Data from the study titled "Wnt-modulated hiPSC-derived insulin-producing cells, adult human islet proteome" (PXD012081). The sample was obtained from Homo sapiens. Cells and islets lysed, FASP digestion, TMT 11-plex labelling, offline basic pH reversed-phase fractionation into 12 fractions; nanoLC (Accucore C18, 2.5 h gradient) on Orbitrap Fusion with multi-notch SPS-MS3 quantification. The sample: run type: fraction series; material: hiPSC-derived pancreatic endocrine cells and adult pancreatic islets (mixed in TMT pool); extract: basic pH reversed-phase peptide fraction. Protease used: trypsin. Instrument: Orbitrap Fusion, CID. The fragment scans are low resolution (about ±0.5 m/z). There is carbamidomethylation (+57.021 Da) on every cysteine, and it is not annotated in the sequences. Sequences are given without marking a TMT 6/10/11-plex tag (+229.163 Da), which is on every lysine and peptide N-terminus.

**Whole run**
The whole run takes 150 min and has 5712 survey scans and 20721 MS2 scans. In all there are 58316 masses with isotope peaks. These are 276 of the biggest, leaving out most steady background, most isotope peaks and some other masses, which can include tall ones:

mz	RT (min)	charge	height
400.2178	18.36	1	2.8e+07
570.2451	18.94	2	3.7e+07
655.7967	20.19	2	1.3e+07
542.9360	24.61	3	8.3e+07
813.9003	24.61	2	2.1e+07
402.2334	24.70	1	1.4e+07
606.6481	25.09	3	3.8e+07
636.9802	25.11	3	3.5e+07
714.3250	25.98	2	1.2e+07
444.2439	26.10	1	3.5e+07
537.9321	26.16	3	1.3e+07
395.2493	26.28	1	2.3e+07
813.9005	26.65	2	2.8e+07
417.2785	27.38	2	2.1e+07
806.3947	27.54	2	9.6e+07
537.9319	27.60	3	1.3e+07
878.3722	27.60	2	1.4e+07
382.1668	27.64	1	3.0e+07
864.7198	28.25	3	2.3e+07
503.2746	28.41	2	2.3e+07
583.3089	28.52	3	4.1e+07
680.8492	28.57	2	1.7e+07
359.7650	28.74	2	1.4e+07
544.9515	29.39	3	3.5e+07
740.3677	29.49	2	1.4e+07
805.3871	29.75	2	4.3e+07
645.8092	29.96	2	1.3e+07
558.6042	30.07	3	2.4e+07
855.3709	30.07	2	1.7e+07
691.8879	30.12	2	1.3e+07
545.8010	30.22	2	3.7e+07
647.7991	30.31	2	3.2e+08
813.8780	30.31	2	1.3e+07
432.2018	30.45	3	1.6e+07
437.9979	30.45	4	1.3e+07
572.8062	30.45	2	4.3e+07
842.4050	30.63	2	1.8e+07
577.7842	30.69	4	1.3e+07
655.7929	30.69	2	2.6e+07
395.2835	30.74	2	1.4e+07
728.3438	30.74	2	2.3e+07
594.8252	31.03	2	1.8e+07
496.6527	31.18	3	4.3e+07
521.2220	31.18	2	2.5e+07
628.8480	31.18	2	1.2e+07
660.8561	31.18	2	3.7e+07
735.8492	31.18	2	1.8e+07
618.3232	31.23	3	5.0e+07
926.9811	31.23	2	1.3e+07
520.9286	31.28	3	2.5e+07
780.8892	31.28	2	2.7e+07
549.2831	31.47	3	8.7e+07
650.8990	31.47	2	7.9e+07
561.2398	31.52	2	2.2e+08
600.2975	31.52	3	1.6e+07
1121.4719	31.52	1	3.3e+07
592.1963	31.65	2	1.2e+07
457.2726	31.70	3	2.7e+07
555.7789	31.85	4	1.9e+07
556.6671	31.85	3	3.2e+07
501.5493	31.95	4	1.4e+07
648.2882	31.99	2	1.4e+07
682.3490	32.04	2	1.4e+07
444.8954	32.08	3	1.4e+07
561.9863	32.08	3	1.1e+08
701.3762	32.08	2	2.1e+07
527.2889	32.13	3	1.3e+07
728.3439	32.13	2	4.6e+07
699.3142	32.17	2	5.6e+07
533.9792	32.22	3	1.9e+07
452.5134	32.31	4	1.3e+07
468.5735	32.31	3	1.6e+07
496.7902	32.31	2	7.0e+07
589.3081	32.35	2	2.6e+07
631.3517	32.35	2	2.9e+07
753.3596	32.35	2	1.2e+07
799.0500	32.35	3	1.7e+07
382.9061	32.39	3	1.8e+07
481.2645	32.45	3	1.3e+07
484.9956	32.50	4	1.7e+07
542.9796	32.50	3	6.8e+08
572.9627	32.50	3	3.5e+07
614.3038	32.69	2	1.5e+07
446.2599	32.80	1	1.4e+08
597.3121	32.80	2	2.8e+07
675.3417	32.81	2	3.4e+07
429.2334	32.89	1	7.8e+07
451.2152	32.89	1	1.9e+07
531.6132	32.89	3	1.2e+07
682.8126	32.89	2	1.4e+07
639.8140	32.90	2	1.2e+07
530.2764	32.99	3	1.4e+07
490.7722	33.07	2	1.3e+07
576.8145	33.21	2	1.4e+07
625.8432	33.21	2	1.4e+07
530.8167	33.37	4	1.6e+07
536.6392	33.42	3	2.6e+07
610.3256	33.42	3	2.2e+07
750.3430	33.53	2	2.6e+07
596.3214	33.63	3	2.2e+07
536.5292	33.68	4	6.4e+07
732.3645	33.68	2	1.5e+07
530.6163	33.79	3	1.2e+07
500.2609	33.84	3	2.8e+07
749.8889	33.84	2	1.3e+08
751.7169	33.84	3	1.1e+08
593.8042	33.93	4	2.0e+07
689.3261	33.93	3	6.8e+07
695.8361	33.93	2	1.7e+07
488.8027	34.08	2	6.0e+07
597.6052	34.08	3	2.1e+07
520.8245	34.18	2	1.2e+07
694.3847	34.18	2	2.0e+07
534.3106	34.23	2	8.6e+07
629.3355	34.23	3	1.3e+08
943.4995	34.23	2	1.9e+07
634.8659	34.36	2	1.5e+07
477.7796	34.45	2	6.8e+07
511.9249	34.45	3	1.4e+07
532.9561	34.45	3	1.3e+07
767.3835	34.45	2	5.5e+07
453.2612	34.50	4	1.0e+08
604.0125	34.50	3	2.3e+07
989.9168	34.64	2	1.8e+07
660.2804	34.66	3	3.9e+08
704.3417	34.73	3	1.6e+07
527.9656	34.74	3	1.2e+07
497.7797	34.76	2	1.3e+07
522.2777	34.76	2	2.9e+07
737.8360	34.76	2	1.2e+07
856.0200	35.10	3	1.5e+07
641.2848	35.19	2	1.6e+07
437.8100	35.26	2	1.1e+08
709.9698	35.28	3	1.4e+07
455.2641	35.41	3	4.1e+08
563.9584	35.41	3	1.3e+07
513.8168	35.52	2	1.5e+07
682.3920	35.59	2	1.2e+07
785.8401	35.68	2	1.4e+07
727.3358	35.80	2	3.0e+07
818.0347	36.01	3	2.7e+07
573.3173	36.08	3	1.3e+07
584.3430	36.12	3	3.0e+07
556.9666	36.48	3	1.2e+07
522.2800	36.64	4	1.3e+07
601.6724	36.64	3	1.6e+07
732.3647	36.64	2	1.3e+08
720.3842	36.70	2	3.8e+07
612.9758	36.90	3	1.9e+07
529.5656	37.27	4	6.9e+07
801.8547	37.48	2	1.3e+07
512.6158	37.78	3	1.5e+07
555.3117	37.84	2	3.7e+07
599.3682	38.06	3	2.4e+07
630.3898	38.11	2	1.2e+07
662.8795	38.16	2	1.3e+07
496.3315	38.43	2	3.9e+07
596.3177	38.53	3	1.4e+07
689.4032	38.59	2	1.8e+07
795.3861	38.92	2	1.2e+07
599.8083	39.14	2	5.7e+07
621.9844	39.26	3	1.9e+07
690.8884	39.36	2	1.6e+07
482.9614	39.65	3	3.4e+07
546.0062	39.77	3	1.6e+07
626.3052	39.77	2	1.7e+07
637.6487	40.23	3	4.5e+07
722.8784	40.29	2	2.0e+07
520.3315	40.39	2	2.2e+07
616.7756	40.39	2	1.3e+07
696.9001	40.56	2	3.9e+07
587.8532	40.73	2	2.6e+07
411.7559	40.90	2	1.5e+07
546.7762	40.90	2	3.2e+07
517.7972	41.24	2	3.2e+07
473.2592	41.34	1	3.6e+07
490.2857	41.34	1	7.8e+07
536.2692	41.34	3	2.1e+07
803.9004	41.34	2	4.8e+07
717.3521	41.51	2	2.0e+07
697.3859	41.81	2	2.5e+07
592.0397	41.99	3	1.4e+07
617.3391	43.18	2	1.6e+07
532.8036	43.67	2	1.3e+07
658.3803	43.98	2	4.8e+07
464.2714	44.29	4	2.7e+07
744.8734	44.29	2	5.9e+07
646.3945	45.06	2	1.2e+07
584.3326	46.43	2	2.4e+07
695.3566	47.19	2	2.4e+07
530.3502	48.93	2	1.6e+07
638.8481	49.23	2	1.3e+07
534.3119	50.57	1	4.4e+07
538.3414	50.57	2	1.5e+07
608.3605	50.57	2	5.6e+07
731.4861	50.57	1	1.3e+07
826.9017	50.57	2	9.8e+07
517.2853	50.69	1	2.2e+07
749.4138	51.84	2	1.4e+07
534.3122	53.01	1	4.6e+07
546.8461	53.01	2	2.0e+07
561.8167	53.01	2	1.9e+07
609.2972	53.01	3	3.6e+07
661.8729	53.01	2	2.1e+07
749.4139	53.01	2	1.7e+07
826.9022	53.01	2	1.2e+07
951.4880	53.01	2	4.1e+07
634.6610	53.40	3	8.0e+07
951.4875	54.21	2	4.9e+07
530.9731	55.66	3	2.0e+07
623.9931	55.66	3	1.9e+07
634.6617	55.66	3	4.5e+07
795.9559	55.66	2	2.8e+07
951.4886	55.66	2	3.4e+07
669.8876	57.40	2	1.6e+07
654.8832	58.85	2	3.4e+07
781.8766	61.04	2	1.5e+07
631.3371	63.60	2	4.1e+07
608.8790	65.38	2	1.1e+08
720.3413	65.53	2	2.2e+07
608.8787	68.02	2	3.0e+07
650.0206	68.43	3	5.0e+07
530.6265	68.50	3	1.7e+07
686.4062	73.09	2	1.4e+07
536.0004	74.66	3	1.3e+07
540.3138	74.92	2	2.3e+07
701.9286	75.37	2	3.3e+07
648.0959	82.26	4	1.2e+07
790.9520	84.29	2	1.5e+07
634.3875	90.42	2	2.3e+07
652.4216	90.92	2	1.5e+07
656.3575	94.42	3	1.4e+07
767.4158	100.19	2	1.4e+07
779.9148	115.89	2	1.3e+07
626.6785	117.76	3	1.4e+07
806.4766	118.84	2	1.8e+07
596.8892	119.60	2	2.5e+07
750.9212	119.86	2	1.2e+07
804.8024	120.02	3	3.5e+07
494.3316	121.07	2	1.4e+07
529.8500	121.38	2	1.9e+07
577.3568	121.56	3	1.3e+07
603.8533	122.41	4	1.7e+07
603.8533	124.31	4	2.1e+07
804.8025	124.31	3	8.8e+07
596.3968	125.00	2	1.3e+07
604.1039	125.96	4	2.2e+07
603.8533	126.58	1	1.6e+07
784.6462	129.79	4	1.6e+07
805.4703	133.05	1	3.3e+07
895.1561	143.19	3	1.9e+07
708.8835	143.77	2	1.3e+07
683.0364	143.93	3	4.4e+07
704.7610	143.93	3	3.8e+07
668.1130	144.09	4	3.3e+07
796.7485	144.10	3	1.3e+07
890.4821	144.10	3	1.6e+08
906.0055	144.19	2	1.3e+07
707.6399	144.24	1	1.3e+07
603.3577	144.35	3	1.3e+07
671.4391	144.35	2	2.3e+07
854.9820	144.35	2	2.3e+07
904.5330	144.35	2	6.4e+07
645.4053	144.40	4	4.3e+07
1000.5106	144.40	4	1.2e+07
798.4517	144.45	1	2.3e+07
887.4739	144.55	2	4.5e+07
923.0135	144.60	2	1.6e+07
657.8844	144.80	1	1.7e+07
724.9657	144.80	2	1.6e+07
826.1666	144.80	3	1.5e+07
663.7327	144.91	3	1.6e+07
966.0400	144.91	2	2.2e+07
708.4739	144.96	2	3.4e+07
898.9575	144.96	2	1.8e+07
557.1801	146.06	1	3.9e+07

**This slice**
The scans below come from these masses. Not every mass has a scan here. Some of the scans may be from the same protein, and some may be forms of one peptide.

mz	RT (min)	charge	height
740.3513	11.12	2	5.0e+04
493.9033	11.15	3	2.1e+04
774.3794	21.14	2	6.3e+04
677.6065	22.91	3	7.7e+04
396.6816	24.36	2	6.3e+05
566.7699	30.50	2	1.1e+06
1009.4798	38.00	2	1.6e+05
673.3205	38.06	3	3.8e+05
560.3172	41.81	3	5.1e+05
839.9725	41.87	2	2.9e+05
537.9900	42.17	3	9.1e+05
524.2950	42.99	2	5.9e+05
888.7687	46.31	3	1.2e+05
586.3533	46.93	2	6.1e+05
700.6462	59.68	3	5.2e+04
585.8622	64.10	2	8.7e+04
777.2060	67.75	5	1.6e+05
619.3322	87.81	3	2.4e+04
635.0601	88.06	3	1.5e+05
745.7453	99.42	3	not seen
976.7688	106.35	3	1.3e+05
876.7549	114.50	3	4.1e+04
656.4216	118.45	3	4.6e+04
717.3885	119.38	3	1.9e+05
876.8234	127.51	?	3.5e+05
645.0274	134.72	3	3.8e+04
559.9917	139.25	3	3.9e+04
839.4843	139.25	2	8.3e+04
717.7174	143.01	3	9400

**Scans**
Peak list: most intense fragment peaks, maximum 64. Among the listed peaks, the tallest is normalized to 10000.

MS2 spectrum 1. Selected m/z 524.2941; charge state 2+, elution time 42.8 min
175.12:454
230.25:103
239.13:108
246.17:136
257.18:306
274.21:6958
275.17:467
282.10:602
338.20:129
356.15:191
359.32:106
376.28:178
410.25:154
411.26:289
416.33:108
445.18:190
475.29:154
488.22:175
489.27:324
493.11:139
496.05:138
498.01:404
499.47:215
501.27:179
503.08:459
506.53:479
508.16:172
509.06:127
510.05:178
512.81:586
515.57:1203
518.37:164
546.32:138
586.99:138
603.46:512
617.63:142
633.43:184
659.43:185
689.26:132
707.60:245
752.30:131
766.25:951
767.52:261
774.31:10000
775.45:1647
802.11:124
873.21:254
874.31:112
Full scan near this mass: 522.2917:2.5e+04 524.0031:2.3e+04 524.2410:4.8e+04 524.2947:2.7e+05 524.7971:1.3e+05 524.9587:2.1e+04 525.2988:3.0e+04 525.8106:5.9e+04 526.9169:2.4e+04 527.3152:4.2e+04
Best candidate: NMALDVR
Posterior probability: 90%
Alternatives: none found
Protein: Plakophilin-4 (PKP4, Q99569) (or a close relative)
Peak annotations: {"y_1+": 175.12, "y_2+": 274.21, "b_5+": 774.31, "y_2-NH3+": 257.18, "precursor-H2O++": 515.57, "b_5+ M+1": 775.45}

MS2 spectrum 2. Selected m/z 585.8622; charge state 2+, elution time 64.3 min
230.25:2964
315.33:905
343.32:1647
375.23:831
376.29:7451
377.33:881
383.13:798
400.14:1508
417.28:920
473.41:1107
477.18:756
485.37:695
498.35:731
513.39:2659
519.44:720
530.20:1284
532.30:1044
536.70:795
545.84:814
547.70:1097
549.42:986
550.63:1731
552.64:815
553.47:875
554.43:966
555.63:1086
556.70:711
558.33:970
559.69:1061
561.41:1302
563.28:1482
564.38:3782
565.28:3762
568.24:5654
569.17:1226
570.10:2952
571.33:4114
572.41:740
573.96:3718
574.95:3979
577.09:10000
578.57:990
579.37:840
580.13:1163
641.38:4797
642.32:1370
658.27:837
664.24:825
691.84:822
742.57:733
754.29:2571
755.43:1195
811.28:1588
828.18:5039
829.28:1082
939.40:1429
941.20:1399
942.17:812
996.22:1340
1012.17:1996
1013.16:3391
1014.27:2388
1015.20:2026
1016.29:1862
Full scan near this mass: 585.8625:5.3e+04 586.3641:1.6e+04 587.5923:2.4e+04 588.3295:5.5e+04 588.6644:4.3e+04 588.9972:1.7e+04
Best candidate: LGLQLGQGR
Posterior probability: 99%
Alternatives: none found
Protein: 3'-5' exoribonuclease HELZ2 (HELZ2, Q9BYK8)
Peak annotations: {"y_4+": 417.28, "y_5+": 530.20, "y_6+": 658.27, "y_8+": 828.18, "b_2+": 400.14, "b_3+": 513.39, "b_4+": 641.38, "b_6+": 811.28, "b_7+": 939.40, "b_2-NH3+": 383.13, "a_3+": 485.37, "b_5+ or y_7-NH3+": 754.29, "precursor-H2O++": 577.09, "b_4+ M+1": 642.32, "y_8+ M+1": 829.28}

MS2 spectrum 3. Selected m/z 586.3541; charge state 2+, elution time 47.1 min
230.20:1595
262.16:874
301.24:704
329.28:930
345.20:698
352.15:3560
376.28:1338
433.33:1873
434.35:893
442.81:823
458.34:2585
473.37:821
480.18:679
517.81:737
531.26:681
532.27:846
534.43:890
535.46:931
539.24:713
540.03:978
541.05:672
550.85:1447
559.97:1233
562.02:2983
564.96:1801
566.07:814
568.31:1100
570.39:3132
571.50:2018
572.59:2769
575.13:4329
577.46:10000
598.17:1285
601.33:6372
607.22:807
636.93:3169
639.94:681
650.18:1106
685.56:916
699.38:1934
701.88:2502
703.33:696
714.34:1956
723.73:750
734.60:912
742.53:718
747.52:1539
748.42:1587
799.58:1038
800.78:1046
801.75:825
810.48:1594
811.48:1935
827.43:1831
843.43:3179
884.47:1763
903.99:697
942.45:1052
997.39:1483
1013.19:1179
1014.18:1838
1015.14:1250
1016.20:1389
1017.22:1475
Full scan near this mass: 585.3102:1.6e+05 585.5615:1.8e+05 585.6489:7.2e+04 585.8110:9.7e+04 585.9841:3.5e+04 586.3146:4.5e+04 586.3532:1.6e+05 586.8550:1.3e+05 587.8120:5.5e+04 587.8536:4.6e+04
Best candidate: VELQQGLR
Posterior probability: 99%
Alternatives: none found
Protein: Small ribosomal subunit protein mS27 (MRPS27, Q92552)
Peak annotations: {"y_3+": 345.20, "y_4+": 473.37, "y_5+": 601.33, "y_6+": 714.34, "y_7+": 843.43, "b_1+": 329.28, "b_2+": 458.34, "b_4+": 699.38, "b_5+": 827.43, "b_6+": 884.47, "b_5-NH3+": 810.48, "a_1+": 301.24, "precursor-H2O++": 577.46}

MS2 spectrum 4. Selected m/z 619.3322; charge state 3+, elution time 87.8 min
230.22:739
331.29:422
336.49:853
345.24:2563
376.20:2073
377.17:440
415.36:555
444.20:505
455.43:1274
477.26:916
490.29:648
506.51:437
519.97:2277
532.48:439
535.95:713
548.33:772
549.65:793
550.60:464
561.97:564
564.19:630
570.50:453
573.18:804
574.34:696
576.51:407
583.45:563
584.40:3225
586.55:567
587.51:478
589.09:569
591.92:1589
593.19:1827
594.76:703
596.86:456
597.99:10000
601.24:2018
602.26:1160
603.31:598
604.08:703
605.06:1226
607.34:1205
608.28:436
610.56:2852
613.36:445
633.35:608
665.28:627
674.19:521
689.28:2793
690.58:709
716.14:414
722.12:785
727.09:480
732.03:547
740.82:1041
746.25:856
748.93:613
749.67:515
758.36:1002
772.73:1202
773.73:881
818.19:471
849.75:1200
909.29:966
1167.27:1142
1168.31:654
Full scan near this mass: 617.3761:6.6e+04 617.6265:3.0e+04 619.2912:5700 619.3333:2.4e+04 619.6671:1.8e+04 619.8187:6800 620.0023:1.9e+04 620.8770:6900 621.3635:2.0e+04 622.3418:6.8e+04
Best candidate: QFQLYEEPDTK
Posterior probability: 99%
Alternatives: none found
Protein: A-kinase anchor protein 8 (AKAP8, O43823)
Peak annotations: {"y_1+": 376.20, "y_2+": 477.26, "y_4+": 689.28, "y_4++": 345.24, "y_5+": 818.19, "y_10++": 749.67, "b_4+": 746.25, "b_5+": 909.29, "b_5++": 455.43, "b_6++": 519.97, "b_7+": 1167.27, "b_7++": 584.40, "a_3+": 605.06, "b_10++ or y_10-H2O++": 740.82, "y_1+ M+1": 377.17, "b_7+ M+1": 1168.31}

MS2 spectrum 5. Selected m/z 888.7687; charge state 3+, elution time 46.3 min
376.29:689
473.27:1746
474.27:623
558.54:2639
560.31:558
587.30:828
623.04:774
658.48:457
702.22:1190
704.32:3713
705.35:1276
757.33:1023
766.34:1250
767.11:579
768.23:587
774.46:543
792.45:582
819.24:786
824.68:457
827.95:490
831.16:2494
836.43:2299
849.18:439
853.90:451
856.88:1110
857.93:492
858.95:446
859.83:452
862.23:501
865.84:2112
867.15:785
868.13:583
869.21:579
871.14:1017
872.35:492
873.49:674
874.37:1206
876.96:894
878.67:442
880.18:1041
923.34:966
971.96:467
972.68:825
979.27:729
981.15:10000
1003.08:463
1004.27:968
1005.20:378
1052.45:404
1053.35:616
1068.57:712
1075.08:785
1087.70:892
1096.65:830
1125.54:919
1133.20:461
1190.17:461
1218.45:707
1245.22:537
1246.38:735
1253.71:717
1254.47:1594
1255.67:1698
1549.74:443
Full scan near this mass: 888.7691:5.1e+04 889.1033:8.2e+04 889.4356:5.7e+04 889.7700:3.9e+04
Best candidate: WLNSGRGDEASEEGQN[Deamidated]GSSPK
Posterior probability: 98%
Alternatives: none found
Protein: Alpha-adducin (ADD1, P35611)
Peak annotations: {"y_1+": 376.29, "y_2+": 473.27, "y_3+": 560.31, "y_5+": 704.32, "y_6+": 819.24, "y_8+": 1004.27, "y_13+": 1549.74, "y_19++": 1068.57, "b_8++": 558.54, "b_10++": 658.48, "b_13++": 831.16, "b_15++": 923.34, "b_16++": 981.15, "b_19++": 1096.65, "b_12-H2O++": 757.33, "b_16-H2O++": 971.96, "b_12++ or y_13-H2O++": 766.34, "y_5+ M+1": 705.35, "y_8+ M+1": 1005.20}

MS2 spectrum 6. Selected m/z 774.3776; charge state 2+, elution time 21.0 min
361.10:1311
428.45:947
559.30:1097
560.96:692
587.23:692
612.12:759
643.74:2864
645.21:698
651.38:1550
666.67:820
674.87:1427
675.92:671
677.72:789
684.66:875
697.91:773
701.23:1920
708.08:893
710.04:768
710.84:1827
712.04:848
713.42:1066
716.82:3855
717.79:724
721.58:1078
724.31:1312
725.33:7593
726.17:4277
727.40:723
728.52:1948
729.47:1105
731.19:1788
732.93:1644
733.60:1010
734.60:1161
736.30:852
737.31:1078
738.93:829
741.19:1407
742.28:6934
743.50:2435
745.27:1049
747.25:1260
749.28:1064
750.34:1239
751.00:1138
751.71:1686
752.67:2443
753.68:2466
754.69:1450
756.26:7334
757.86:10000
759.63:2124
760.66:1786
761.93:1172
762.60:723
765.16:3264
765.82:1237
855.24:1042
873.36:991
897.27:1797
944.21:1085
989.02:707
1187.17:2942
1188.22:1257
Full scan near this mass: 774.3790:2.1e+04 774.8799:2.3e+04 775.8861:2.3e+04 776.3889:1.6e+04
Best candidate: AEEAATAAGADGER
Posterior probability: 90%
Alternatives: none found
Protein: Dystrophia myotonica WD repeat-containing protein (DMWD, Q09019)
Peak annotations: {"y_3+": 361.10, "y_7+": 674.87, "y_11+": 989.02, "b_5+": 701.23, "b_8+": 944.21, "b_11+": 1187.17, "b_4-H2O+": 612.12, "b_7-H2O+": 855.24, "precursor-H2O++": 765.16, "y_7+ M+1": 675.92, "b_11+ M+1": 1188.22}

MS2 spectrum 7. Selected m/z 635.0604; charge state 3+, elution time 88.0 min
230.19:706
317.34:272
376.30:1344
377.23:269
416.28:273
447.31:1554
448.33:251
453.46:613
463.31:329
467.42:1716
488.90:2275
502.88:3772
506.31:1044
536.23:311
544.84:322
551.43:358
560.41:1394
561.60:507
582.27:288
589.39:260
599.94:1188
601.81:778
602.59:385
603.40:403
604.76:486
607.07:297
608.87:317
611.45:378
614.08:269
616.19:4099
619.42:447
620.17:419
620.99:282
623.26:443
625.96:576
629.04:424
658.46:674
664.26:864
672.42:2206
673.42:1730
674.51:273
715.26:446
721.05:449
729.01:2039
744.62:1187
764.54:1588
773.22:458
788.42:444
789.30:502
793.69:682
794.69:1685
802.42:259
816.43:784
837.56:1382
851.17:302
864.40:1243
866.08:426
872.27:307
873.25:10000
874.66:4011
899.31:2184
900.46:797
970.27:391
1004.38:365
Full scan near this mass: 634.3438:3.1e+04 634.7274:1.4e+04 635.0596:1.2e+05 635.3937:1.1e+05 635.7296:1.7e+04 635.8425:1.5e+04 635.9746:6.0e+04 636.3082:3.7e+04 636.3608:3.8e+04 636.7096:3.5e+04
Best candidate: SVCKAPELLAK
Posterior probability: 99%
Alternatives: none found
Protein: Cullin-2 (CUL2, Q13617)
Peak annotations: {"y_1+": 376.30, "y_2+": 447.31, "y_3+": 560.41, "y_9++": 744.62, "b_1+": 317.34, "b_2+": 416.28, "b_4++": 467.42, "b_5++": 502.88, "b_6++": 551.43, "b_7++": 616.19, "b_8++": 672.42, "b_9++": 729.01, "b_10++": 764.54, "y_1+ M+1": 377.23, "y_2+ M+1": 448.33, "y_3+ M+1": 561.60}

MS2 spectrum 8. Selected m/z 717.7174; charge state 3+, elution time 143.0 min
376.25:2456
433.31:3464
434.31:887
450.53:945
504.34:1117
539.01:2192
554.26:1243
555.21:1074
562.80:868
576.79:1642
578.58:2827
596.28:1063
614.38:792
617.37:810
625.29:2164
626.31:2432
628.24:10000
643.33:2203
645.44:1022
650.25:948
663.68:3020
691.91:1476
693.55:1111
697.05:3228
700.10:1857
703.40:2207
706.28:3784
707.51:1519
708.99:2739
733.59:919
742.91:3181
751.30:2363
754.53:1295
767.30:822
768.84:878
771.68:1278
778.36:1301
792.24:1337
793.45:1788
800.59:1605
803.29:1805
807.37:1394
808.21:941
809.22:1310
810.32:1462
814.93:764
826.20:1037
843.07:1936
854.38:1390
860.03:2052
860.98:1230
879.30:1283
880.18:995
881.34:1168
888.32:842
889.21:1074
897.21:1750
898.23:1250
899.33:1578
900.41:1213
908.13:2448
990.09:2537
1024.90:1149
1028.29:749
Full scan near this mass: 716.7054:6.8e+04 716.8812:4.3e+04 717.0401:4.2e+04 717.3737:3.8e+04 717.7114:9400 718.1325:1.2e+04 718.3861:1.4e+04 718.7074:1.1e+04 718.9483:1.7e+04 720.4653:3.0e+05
Best candidate: ELAQQ[Deamidated]VQQVADDYGK
Posterior probability: 45%
Alternatives: ELAQ[Deamidated]QVQQVADDYGK, 45%
These differ only in where the modification sits.
Protein: Probable ATP-dependent RNA helicase DDX17 (DDX17, Q92841)
Peak annotations (top candidate): {"y_1+": 376.25, "y_2+": 433.31, "y_3+": 596.28, "y_8++": 562.80, "b_8++": 578.58, "b_9++": 628.24, "b_10++": 663.68, "b_12++": 778.36, "b_13++": 860.03, "y_14++ or y_6+": 897.21, "y_2+ M+1": 434.31}

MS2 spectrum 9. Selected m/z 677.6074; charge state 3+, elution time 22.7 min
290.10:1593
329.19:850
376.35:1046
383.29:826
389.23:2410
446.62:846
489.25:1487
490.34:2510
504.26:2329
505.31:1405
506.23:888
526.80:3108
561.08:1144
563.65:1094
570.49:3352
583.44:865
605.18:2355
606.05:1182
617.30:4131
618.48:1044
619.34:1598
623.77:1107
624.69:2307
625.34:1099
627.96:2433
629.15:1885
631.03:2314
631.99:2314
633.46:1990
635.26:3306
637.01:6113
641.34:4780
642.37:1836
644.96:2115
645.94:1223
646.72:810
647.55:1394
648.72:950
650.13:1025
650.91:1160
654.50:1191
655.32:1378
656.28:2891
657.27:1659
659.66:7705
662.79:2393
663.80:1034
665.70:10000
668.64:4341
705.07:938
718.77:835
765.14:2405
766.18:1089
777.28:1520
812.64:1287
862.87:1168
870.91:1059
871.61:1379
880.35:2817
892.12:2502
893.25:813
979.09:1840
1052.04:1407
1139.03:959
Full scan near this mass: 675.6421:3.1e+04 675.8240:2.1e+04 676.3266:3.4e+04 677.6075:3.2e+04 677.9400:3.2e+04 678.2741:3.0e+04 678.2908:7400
Best candidate: VCQCDSN[Deamidated]GDCTDVDR
Posterior probability: 95%
Alternatives: none found
Protein: Cadherin-2 (CDH2, P19022)
Peak annotations: {"y_2+": 290.10, "y_3+": 389.23, "y_4+": 504.26, "y_5+": 605.18, "y_6++": 383.29, "y_7+": 880.35, "y_9++": 526.80, "y_10++": 570.49, "y_11++": 627.96, "b_1+": 329.19, "b_2+": 489.25, "b_3+": 617.30, "b_4+": 777.28, "b_13++": 871.61, "y_5+ M+1": 606.05, "b_3+ M+1": 618.48}

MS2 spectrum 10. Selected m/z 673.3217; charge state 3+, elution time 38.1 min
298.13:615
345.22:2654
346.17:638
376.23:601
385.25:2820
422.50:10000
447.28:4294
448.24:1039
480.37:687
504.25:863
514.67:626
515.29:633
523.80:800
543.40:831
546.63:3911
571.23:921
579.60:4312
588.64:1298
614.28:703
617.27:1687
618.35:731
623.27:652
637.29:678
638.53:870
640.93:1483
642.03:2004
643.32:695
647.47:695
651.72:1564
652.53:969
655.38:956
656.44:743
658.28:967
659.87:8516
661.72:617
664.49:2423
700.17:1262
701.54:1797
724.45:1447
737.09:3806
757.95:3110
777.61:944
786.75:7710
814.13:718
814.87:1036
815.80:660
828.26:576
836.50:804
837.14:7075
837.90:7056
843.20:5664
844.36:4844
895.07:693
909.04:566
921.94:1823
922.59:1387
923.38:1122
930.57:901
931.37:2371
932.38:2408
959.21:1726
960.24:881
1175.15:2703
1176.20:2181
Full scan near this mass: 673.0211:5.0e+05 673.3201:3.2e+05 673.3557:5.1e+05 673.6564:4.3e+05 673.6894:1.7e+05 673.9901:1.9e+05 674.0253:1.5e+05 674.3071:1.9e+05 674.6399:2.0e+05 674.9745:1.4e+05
Best candidate: LAEDEGDSEPEAVGQSR
Posterior probability: 99%
Alternatives: none found
Protein: Tyrosine-protein kinase BAZ1B (BAZ1B, Q9UIG0)
Peak annotations: {"y_4+": 447.28, "y_6+": 617.27, "y_8+": 843.20, "y_8++": 422.50, "b_3+": 543.40, "b_4+": 658.28, "b_7+": 959.21, "b_8++": 523.80, "b_9++": 588.64, "b_11++": 701.54, "b_12++": 737.09, "b_13++": 786.75, "b_14++": 814.87, "b_16++": 922.59, "b_8-H2O++": 514.67, "a_7+": 931.37, "y_4+ M+1": 448.24, "y_6+ M+1": 618.35, "b_7+ M+1": 960.24}

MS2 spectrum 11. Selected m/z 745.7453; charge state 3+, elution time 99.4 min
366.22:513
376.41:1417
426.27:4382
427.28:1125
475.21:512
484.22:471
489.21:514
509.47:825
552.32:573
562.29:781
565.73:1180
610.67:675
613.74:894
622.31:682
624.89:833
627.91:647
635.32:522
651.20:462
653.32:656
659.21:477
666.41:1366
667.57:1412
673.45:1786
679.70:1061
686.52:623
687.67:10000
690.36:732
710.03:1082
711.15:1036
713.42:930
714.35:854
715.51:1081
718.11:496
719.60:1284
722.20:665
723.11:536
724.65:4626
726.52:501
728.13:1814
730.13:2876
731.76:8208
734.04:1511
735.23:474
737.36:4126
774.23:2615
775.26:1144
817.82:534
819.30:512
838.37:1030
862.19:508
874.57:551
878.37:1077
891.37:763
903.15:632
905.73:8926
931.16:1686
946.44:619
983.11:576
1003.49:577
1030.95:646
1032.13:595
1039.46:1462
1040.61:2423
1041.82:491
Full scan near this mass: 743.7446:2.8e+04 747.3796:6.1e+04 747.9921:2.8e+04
Best candidate: NMSPDEIKIPPEPPGR
Posterior probability: 98%
Alternatives: none found
Protein: SAP30-binding protein (SAP30BP, Q9UHR5)
Peak annotations: {"y_4+": 426.27, "y_9++": 610.67, "y_11++": 731.76, "y_15++": 946.44, "b_2+": 475.21, "b_3+": 562.29, "b_4+": 659.21, "b_5+": 774.23, "b_8++": 687.67, "b_12++": 905.73, "y_6-NH3+": 635.32, "y_4+ M+1": 427.28, "b_5+ M+1": 775.26}

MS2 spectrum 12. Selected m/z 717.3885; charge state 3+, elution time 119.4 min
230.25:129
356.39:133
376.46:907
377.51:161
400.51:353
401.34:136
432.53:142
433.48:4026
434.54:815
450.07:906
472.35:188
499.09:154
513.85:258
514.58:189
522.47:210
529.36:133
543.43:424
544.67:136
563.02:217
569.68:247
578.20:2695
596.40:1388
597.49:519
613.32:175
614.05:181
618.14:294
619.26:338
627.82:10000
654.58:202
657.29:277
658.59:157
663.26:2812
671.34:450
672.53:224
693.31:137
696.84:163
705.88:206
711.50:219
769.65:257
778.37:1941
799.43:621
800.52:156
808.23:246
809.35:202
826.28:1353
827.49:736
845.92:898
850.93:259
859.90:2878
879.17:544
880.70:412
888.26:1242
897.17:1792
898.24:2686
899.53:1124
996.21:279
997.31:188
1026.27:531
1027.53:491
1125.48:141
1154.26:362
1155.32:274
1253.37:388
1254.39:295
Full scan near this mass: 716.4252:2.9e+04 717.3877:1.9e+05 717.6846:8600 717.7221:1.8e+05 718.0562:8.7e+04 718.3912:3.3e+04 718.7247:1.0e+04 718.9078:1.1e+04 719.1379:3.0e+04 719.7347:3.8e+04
Best candidate: ELAQQVQQVADDYGK
Posterior probability: 99%
Alternatives: none found
Protein: Probable ATP-dependent RNA helicase DDX17 (DDX17, Q92841)
Peak annotations: {"y_1+": 376.46, "y_2+": 433.48, "y_3+": 596.40, "y_5+": 826.28, "y_8++": 563.02, "b_3+": 543.43, "b_4+": 671.34, "b_5+": 799.43, "b_6+": 898.24, "b_6++": 450.07, "b_7++": 513.85, "b_9++": 627.82, "b_10++": 663.26, "b_12++": 778.37, "b_13++": 859.90, "b_14++": 888.26, "b_8++ or y_3-H2O+": 578.20, "y_1+ M+1": 377.51, "y_2+ M+1": 434.54, "y_3+ M+1": 597.49, "b_4+ M+1": 672.53, "b_5+ M+1": 800.52}

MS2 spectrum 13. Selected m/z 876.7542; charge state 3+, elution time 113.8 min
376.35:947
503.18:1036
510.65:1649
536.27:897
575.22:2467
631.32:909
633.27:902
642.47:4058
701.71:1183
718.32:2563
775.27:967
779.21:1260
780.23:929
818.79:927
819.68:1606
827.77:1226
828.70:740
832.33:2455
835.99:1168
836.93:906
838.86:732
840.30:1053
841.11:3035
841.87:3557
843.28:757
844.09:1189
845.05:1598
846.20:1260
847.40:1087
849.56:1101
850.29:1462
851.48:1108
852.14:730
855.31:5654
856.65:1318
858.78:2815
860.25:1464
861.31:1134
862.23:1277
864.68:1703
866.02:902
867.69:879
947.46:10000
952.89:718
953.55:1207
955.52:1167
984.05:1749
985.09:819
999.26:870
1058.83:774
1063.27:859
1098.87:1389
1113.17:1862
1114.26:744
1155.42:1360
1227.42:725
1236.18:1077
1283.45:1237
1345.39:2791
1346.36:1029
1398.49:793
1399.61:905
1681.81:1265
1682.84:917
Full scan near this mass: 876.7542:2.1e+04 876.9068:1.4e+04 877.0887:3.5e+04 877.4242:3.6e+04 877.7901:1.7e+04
Best candidate: QGCPFQPWDGLEEHSQALSGR
Posterior probability: 99%
Alternatives: none found
Protein: DNA dC->dU-editing enzyme APOBEC-3B (APOBEC3B, Q9UH17)
Peak annotations: {"y_5+": 503.18, "y_6+": 631.32, "y_7+": 718.32, "y_8+": 855.31, "y_12+": 1283.45, "y_12++": 642.47, "y_13+": 1398.49, "y_15+": 1681.81, "y_15++": 841.87, "b_3+": 575.22, "b_6+": 947.46, "b_9+": 1345.39, "b_10++": 701.71, "b_15++": 999.26, "b_16++": 1063.27, "b_18++": 1155.42, "b_20++": 1227.42, "y_12-H2O++": 633.27, "b_9+ M+1": 1346.36, "y_15+ M+1": 1682.84}

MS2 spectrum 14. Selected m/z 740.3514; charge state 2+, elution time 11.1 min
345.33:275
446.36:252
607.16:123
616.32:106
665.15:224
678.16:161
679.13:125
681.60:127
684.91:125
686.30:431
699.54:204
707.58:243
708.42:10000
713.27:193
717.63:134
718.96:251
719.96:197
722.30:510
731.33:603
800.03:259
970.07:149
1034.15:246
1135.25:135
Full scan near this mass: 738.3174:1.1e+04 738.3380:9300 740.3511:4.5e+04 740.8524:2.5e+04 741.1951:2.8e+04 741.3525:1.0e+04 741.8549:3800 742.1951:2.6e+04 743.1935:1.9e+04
Best candidate: DTPQEM[Oxidation]EQTR
Posterior probability: 90%
Alternatives: none found
Protein: Cullin-2 (CUL2, Q13617)
Peak annotations: {"y_8+": 1034.15, "b_5+": 800.03, "precursor-H2O++": 731.33}

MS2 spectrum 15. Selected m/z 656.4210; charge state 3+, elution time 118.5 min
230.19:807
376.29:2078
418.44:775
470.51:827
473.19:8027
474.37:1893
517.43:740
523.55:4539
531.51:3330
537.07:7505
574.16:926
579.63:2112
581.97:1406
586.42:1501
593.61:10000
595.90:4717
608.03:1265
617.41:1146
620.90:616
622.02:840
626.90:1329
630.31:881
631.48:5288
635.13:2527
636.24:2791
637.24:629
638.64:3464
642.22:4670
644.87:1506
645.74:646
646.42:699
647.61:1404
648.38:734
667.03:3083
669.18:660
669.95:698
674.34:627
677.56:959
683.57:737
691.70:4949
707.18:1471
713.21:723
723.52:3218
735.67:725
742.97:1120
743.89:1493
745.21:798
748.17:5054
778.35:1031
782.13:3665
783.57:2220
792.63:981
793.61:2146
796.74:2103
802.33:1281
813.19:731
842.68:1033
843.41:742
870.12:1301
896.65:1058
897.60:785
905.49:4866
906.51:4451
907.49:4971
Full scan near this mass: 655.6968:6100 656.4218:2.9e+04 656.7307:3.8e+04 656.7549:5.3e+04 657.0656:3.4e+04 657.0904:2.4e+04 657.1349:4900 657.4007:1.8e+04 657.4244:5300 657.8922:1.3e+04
Best candidate: LNKEELPVIPK
Posterior probability: 99%
Alternatives: none found
Protein: Coiled-coil domain-containing protein 86 (CCDC86, Q9H6F5)
Peak annotations: {"y_1+": 376.29, "y_2+": 473.19, "y_3+": 586.42, "y_10++": 813.19, "b_5++": 537.07, "b_6++": 593.61, "b_7++": 642.22, "b_8++": 691.70, "b_9++": 748.17, "b_10++": 796.74, "y_2+ M+1": 474.37}

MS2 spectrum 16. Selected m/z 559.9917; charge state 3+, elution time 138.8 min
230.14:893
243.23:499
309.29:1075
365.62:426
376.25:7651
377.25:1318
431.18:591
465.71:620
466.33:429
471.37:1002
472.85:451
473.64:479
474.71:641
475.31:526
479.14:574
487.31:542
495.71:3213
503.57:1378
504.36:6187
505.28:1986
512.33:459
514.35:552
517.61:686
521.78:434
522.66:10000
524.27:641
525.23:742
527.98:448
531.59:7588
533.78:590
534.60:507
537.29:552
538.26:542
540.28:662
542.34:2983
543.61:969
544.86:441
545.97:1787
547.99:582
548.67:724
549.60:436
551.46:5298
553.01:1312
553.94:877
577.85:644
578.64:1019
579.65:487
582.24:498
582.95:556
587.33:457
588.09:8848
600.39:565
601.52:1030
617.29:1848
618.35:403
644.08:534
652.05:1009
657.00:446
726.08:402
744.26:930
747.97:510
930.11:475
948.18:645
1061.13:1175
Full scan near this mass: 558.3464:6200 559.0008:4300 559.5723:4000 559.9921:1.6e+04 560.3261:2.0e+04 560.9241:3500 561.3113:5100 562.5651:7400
Best candidate: IGSNMESLLQK
Posterior probability: 99%
Alternatives: none found
Protein: Protein TASOR (TASOR, Q9UK61)
Peak annotations: {"y_1+": 376.25, "y_2+": 504.36, "y_3+": 617.29, "y_3++": 309.29, "b_4+": 601.52, "b_6++": 431.18, "b_7++": 474.71, "b_8++": 531.59, "b_9++": 588.09, "b_10++": 652.05, "y_3-NH3+": 600.39, "y_1+ M+1": 377.25, "y_2+ M+1": 505.28, "y_3+ M+1": 618.35}

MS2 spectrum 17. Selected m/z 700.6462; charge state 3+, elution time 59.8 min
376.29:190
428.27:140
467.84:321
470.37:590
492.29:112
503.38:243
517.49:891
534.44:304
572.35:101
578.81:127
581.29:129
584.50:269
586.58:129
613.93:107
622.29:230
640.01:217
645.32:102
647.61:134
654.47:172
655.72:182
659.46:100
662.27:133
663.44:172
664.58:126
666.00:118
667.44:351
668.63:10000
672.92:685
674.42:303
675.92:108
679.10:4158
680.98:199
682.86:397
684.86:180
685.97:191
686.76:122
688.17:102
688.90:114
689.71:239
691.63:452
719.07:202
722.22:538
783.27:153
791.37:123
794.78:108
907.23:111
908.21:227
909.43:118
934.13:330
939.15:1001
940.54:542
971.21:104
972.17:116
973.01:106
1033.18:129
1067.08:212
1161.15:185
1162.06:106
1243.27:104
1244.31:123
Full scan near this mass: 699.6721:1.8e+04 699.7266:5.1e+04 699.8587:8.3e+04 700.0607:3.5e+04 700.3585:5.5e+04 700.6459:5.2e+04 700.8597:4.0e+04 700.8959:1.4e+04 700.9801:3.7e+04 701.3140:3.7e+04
Best candidate: ATCCPDVQPEEAEDHL
Posterior probability: 90%
Alternatives: none found
Protein: GEM-interacting protein (GMIP, Q9P107)
Peak annotations: {"y_8+": 939.15, "y_8++": 470.37, "y_9+": 1067.08, "y_12++": 689.71, "b_4+": 722.22, "b_6+": 934.13, "b_7++": 517.49}

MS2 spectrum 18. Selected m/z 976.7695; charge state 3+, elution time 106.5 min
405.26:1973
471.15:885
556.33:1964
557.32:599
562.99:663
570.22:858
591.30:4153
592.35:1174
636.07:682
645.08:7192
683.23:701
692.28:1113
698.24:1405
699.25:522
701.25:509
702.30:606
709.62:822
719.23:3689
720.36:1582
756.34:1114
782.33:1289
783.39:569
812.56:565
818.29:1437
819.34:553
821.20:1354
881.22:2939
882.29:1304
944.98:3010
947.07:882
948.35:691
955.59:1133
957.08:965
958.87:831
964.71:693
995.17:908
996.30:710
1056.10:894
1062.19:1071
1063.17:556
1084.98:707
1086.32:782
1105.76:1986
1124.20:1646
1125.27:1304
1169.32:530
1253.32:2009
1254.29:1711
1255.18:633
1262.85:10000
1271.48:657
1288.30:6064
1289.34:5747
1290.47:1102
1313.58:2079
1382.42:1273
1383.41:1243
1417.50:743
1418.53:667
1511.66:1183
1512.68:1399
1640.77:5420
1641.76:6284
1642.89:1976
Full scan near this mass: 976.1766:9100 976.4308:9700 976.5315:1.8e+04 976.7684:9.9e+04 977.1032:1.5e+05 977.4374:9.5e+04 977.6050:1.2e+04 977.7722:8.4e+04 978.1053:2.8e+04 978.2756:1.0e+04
Best candidate: YYPEVNEEEEEPEDEVQWTER
Posterior probability: 99%
Alternatives: none found
Protein: Kinesin-like protein KIF1A (KIF1A, Q12756)
Peak annotations: {"y_3+": 405.26, "y_4+": 591.30, "y_5+": 719.23, "y_6+": 818.29, "y_8+": 1062.19, "y_10+": 1288.30, "y_10++": 645.08, "y_11+": 1417.50, "y_11++": 709.62, "b_2+": 556.33, "b_4+": 782.33, "b_5+": 881.22, "b_6+": 995.17, "b_7+": 1124.20, "b_9+": 1382.42, "b_10+": 1511.66, "b_10++": 756.34, "b_11+": 1640.77, "b_11++": 821.20, "b_15++": 1056.10, "b_16++": 1105.76, "b_17++": 1169.32, "b_18++": 1262.85, "y_5-H2O+": 701.25, "y_5-NH3+": 702.30, "y_10-NH3+": 1271.48, "b_8+ or b_18-H2O++": 1253.32, "b_2+ M+1": 557.32, "y_4+ M+1": 592.35, "y_5+ M+1": 720.36, "b_4+ M+1": 783.39, "y_6+ M+1": 819.34, "b_5+ M+1": 882.29, "b_6+ M+1": 996.30, "y_8+ M+1": 1063.17, "b_7+ M+1": 1125.27, "y_10+ M+1": 1289.34, "b_9+ M+1": 1383.41, "y_11+ M+1": 1418.53, "b_11+ M+1": 1641.76}

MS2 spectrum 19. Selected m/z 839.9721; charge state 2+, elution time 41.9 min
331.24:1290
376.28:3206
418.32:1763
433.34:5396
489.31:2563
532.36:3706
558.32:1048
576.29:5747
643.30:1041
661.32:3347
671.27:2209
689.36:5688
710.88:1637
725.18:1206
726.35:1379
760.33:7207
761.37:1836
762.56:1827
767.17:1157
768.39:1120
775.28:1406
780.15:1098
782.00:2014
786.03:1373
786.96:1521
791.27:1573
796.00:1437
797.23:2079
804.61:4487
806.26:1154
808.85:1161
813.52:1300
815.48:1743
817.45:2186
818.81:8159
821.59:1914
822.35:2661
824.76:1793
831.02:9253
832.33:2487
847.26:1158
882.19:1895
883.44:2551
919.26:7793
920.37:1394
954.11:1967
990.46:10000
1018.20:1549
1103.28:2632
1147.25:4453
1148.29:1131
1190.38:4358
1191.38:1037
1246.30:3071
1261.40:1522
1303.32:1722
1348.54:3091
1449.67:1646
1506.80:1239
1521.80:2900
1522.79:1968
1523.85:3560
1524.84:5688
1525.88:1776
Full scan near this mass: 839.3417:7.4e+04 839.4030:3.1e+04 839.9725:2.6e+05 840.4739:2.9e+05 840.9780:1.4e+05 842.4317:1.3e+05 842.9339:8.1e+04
Best candidate: TSASLASGNEVGK
Posterior probability: 99%
Alternatives: none found
Protein: Protogenin (PRTG, Q2VWP7)
Peak annotations: {"y_1+": 376.28, "y_2+": 433.34, "y_3+": 532.36, "y_4+": 661.32, "y_5+": 775.28, "y_6+": 832.33, "y_7+": 919.26, "y_8+": 990.46, "y_10+": 1190.38, "y_11+": 1261.40, "y_12+": 1348.54, "b_1+": 331.24, "b_2+": 418.32, "b_3+": 489.31, "b_4+": 576.29, "b_5+": 689.36, "b_6+": 760.33, "b_7+": 847.26, "b_10+": 1147.25, "y_4-H2O+": 643.30, "b_4-H2O+": 558.32, "b_5-H2O+": 671.27, "precursor-H2O++": 831.02, "b_6+ M+1": 761.37, "y_7+ M+1": 920.37, "b_10+ M+1": 1148.29, "y_10+ M+1": 1191.38}

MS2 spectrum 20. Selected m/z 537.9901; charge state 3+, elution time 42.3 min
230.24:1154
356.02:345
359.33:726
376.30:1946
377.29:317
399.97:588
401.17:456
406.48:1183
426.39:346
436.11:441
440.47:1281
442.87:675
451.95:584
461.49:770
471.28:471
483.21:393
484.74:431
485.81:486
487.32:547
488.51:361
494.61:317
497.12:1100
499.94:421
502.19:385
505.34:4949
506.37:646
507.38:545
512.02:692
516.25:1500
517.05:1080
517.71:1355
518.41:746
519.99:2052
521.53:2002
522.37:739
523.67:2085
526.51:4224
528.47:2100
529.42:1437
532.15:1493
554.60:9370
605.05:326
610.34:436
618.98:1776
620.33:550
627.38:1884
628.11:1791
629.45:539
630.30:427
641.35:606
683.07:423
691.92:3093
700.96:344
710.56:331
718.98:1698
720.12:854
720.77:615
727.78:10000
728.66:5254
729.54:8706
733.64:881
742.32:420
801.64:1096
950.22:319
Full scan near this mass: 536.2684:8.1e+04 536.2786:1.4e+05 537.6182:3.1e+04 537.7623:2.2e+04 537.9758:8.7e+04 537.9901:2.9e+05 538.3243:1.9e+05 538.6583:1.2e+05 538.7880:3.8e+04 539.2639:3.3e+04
Best candidate: EYKIDEK
Posterior probability: 90%
Alternatives: none found
Protein: UV excision repair protein RAD23 homolog B (RAD23B, P54727)
Peak annotations: {"y_1+": 376.30, "y_2+": 505.34, "y_3+": 620.33, "y_4+": 733.64, "y_6++": 627.38, "b_3++": 440.47, "b_4++": 497.12, "b_5++": 554.60, "b_6++": 618.98, "y_2-H2O+": 487.32, "precursor-H2O+++": 532.15, "y_1+ M+1": 377.29, "y_2+ M+1": 506.37}

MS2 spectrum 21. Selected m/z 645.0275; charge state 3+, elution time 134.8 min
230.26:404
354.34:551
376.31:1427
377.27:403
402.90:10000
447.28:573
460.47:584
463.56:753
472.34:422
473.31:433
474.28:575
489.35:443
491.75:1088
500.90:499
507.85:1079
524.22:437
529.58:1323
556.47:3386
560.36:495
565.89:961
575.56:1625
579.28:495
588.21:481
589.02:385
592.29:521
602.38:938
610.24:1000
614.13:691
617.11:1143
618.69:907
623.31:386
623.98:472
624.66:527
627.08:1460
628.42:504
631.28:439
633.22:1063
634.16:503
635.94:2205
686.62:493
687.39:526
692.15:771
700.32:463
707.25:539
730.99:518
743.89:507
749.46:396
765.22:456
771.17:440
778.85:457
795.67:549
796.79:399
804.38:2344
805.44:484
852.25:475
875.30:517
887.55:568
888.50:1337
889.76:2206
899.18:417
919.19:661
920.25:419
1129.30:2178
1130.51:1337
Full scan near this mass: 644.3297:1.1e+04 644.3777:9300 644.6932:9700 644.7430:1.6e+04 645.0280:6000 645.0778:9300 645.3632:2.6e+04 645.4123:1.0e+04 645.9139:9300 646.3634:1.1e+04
Best candidate: AELDLQTEPPFSK
Posterior probability: 99%
Alternatives: none found
Protein: Protein DOP1A (DOP1A, Q5JWR5)
Peak annotations: {"y_1+": 376.31, "y_3+": 610.24, "y_4+": 707.25, "y_5+": 804.38, "y_5++": 402.90, "b_8+": 1129.30, "y_3-H2O+": 592.29, "b_7-H2O++": 491.75, "b_8-H2O++": 556.47, "y_1+ M+1": 377.27, "y_5+ M+1": 805.44}

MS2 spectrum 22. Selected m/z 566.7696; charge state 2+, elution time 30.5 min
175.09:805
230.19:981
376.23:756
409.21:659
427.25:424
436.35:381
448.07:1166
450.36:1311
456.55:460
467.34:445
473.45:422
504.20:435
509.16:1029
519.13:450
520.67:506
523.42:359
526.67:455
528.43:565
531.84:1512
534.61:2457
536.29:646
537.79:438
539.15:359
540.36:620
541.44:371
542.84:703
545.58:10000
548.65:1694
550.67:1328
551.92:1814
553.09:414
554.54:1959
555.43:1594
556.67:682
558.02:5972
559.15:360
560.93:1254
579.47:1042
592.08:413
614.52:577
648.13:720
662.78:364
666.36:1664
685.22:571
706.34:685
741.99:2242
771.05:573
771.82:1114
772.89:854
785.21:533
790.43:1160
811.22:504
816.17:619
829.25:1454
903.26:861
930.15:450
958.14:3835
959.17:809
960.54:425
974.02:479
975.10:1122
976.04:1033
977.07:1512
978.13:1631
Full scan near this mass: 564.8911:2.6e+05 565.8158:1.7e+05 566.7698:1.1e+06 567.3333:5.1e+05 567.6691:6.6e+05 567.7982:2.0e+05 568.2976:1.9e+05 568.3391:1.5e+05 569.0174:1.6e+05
Best candidate: SMMSYER
Posterior probability: 99%
Alternatives: none found
Protein: Protein SON (SON, P18583)
Peak annotations: {"y_1+": 175.09, "y_3+": 467.34, "y_5+": 685.22, "y_6+": 816.17, "b_2+": 448.07, "b_3+": 579.47, "b_4+": 666.36, "b_5+": 829.25, "b_6+": 958.14, "y_4-H2O+": 536.29, "b_4-H2O+": 648.13, "b_5-H2O+": 811.22, "precursor-H2O++": 558.02, "b_6+ M+1": 959.17}

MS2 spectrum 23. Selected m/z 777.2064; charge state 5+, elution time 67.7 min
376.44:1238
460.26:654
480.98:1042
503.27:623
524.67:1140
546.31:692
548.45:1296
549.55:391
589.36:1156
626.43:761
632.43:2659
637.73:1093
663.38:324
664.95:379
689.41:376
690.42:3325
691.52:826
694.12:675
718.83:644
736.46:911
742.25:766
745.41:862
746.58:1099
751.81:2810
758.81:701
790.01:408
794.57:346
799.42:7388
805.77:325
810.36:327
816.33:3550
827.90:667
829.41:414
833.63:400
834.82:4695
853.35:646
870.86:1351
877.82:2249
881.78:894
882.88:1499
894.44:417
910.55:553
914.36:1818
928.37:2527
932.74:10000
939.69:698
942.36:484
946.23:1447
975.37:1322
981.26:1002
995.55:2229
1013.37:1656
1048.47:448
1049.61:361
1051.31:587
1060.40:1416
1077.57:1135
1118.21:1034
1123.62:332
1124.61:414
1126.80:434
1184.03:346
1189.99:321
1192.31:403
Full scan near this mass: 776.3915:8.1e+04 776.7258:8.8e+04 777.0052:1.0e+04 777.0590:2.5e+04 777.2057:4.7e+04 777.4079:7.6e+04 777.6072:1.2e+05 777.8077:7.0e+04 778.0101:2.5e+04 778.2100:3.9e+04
Best candidate: ESEDKPEIEDVGSDEEEEKKDGDK
Posterior probability: 99%
Alternatives: none found
Protein: Heat shock protein HSP 90-alpha (HSP90AA1, P07900)
Peak annotations: {"y_1+": 376.44, "y_3+": 548.45, "y_4+": 663.38, "y_14+++": 751.81, "y_17+++": 870.86, "y_19+++": 946.23, "b_4+": 690.42, "b_5++": 524.67, "b_7++": 637.73, "b_10++": 816.33, "y_3+ M+1": 549.55, "b_4+ M+1": 691.52}

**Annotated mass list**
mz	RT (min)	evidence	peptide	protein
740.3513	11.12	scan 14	DTPQEM[Oxidation]EQTR	CUL2
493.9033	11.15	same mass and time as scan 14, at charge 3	DTPQEM[Oxidation]EQTR	CUL2
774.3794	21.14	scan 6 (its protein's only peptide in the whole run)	AEEAATAAGADGER	DMWD (rests on one peptide)
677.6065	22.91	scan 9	VCQCDSN[Deamidated]GDCTDVDR	CDH2
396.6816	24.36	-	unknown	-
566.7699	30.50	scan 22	SMMSYER	SON
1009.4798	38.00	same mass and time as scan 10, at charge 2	LAEDEGDSEPEAVGQSR	BAZ1B
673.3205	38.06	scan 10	LAEDEGDSEPEAVGQSR	BAZ1B
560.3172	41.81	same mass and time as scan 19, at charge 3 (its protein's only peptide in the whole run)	TSASLASGNEVGK	PRTG (rests on one peptide)
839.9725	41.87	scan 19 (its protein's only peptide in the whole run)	TSASLASGNEVGK	PRTG (rests on one peptide)
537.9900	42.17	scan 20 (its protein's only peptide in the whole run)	EYKIDEK	RAD23B (rests on one peptide)
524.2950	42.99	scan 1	NMALDVR	PKP4 (or a close relative)
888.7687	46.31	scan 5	WLNSGRGDEASEEGQN[Deamidated]GSSPK	ADD1
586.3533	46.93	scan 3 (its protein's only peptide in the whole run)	VELQQGLR	MRPS27 (rests on one peptide)
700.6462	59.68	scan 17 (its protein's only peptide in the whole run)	ATCCPDVQPEEAEDHL	GMIP (rests on one peptide)
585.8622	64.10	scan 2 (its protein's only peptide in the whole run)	LGLQLGQGR	HELZ2 (rests on one peptide)
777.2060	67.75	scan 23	ESEDKPEIEDVGSDEEEEKKDGDK	HSP90AA1
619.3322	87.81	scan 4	QFQLYEEPDTK	AKAP8
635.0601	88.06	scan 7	SVCKAPELLAK	CUL2
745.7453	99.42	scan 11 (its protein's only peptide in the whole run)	NMSPDEIKIPPEPPGR	SAP30BP (rests on one peptide)
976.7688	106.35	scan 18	YYPEVNEEEEEPEDEVQWTER	KIF1A
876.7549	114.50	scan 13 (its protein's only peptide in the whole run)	QGCPFQPWDGLEEHSQALSGR	APOBEC3B (rests on one peptide)
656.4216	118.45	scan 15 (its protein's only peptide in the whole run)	LNKEELPVIPK	CCDC86 (rests on one peptide)
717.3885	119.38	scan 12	ELAQQVQQVADDYGK	DDX17
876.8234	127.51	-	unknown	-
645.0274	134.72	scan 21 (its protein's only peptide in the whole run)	AELDLQTEPPFSK	DOP1A (rests on one peptide)
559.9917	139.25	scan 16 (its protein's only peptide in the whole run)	IGSNMESLLQK	TASOR (rests on one peptide)
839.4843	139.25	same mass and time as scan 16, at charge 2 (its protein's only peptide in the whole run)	IGSNMESLLQK	TASOR (rests on one peptide)
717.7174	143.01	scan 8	ELAQQ[Deamidated]VQQVADDYGK (site uncertain)	DDX17

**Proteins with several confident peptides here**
- Scans 7 and 14: 2 peptides of Cullin-2 (CUL2, Q13617). These scans cover residues 383-393 and 660-669 of its 745 residues.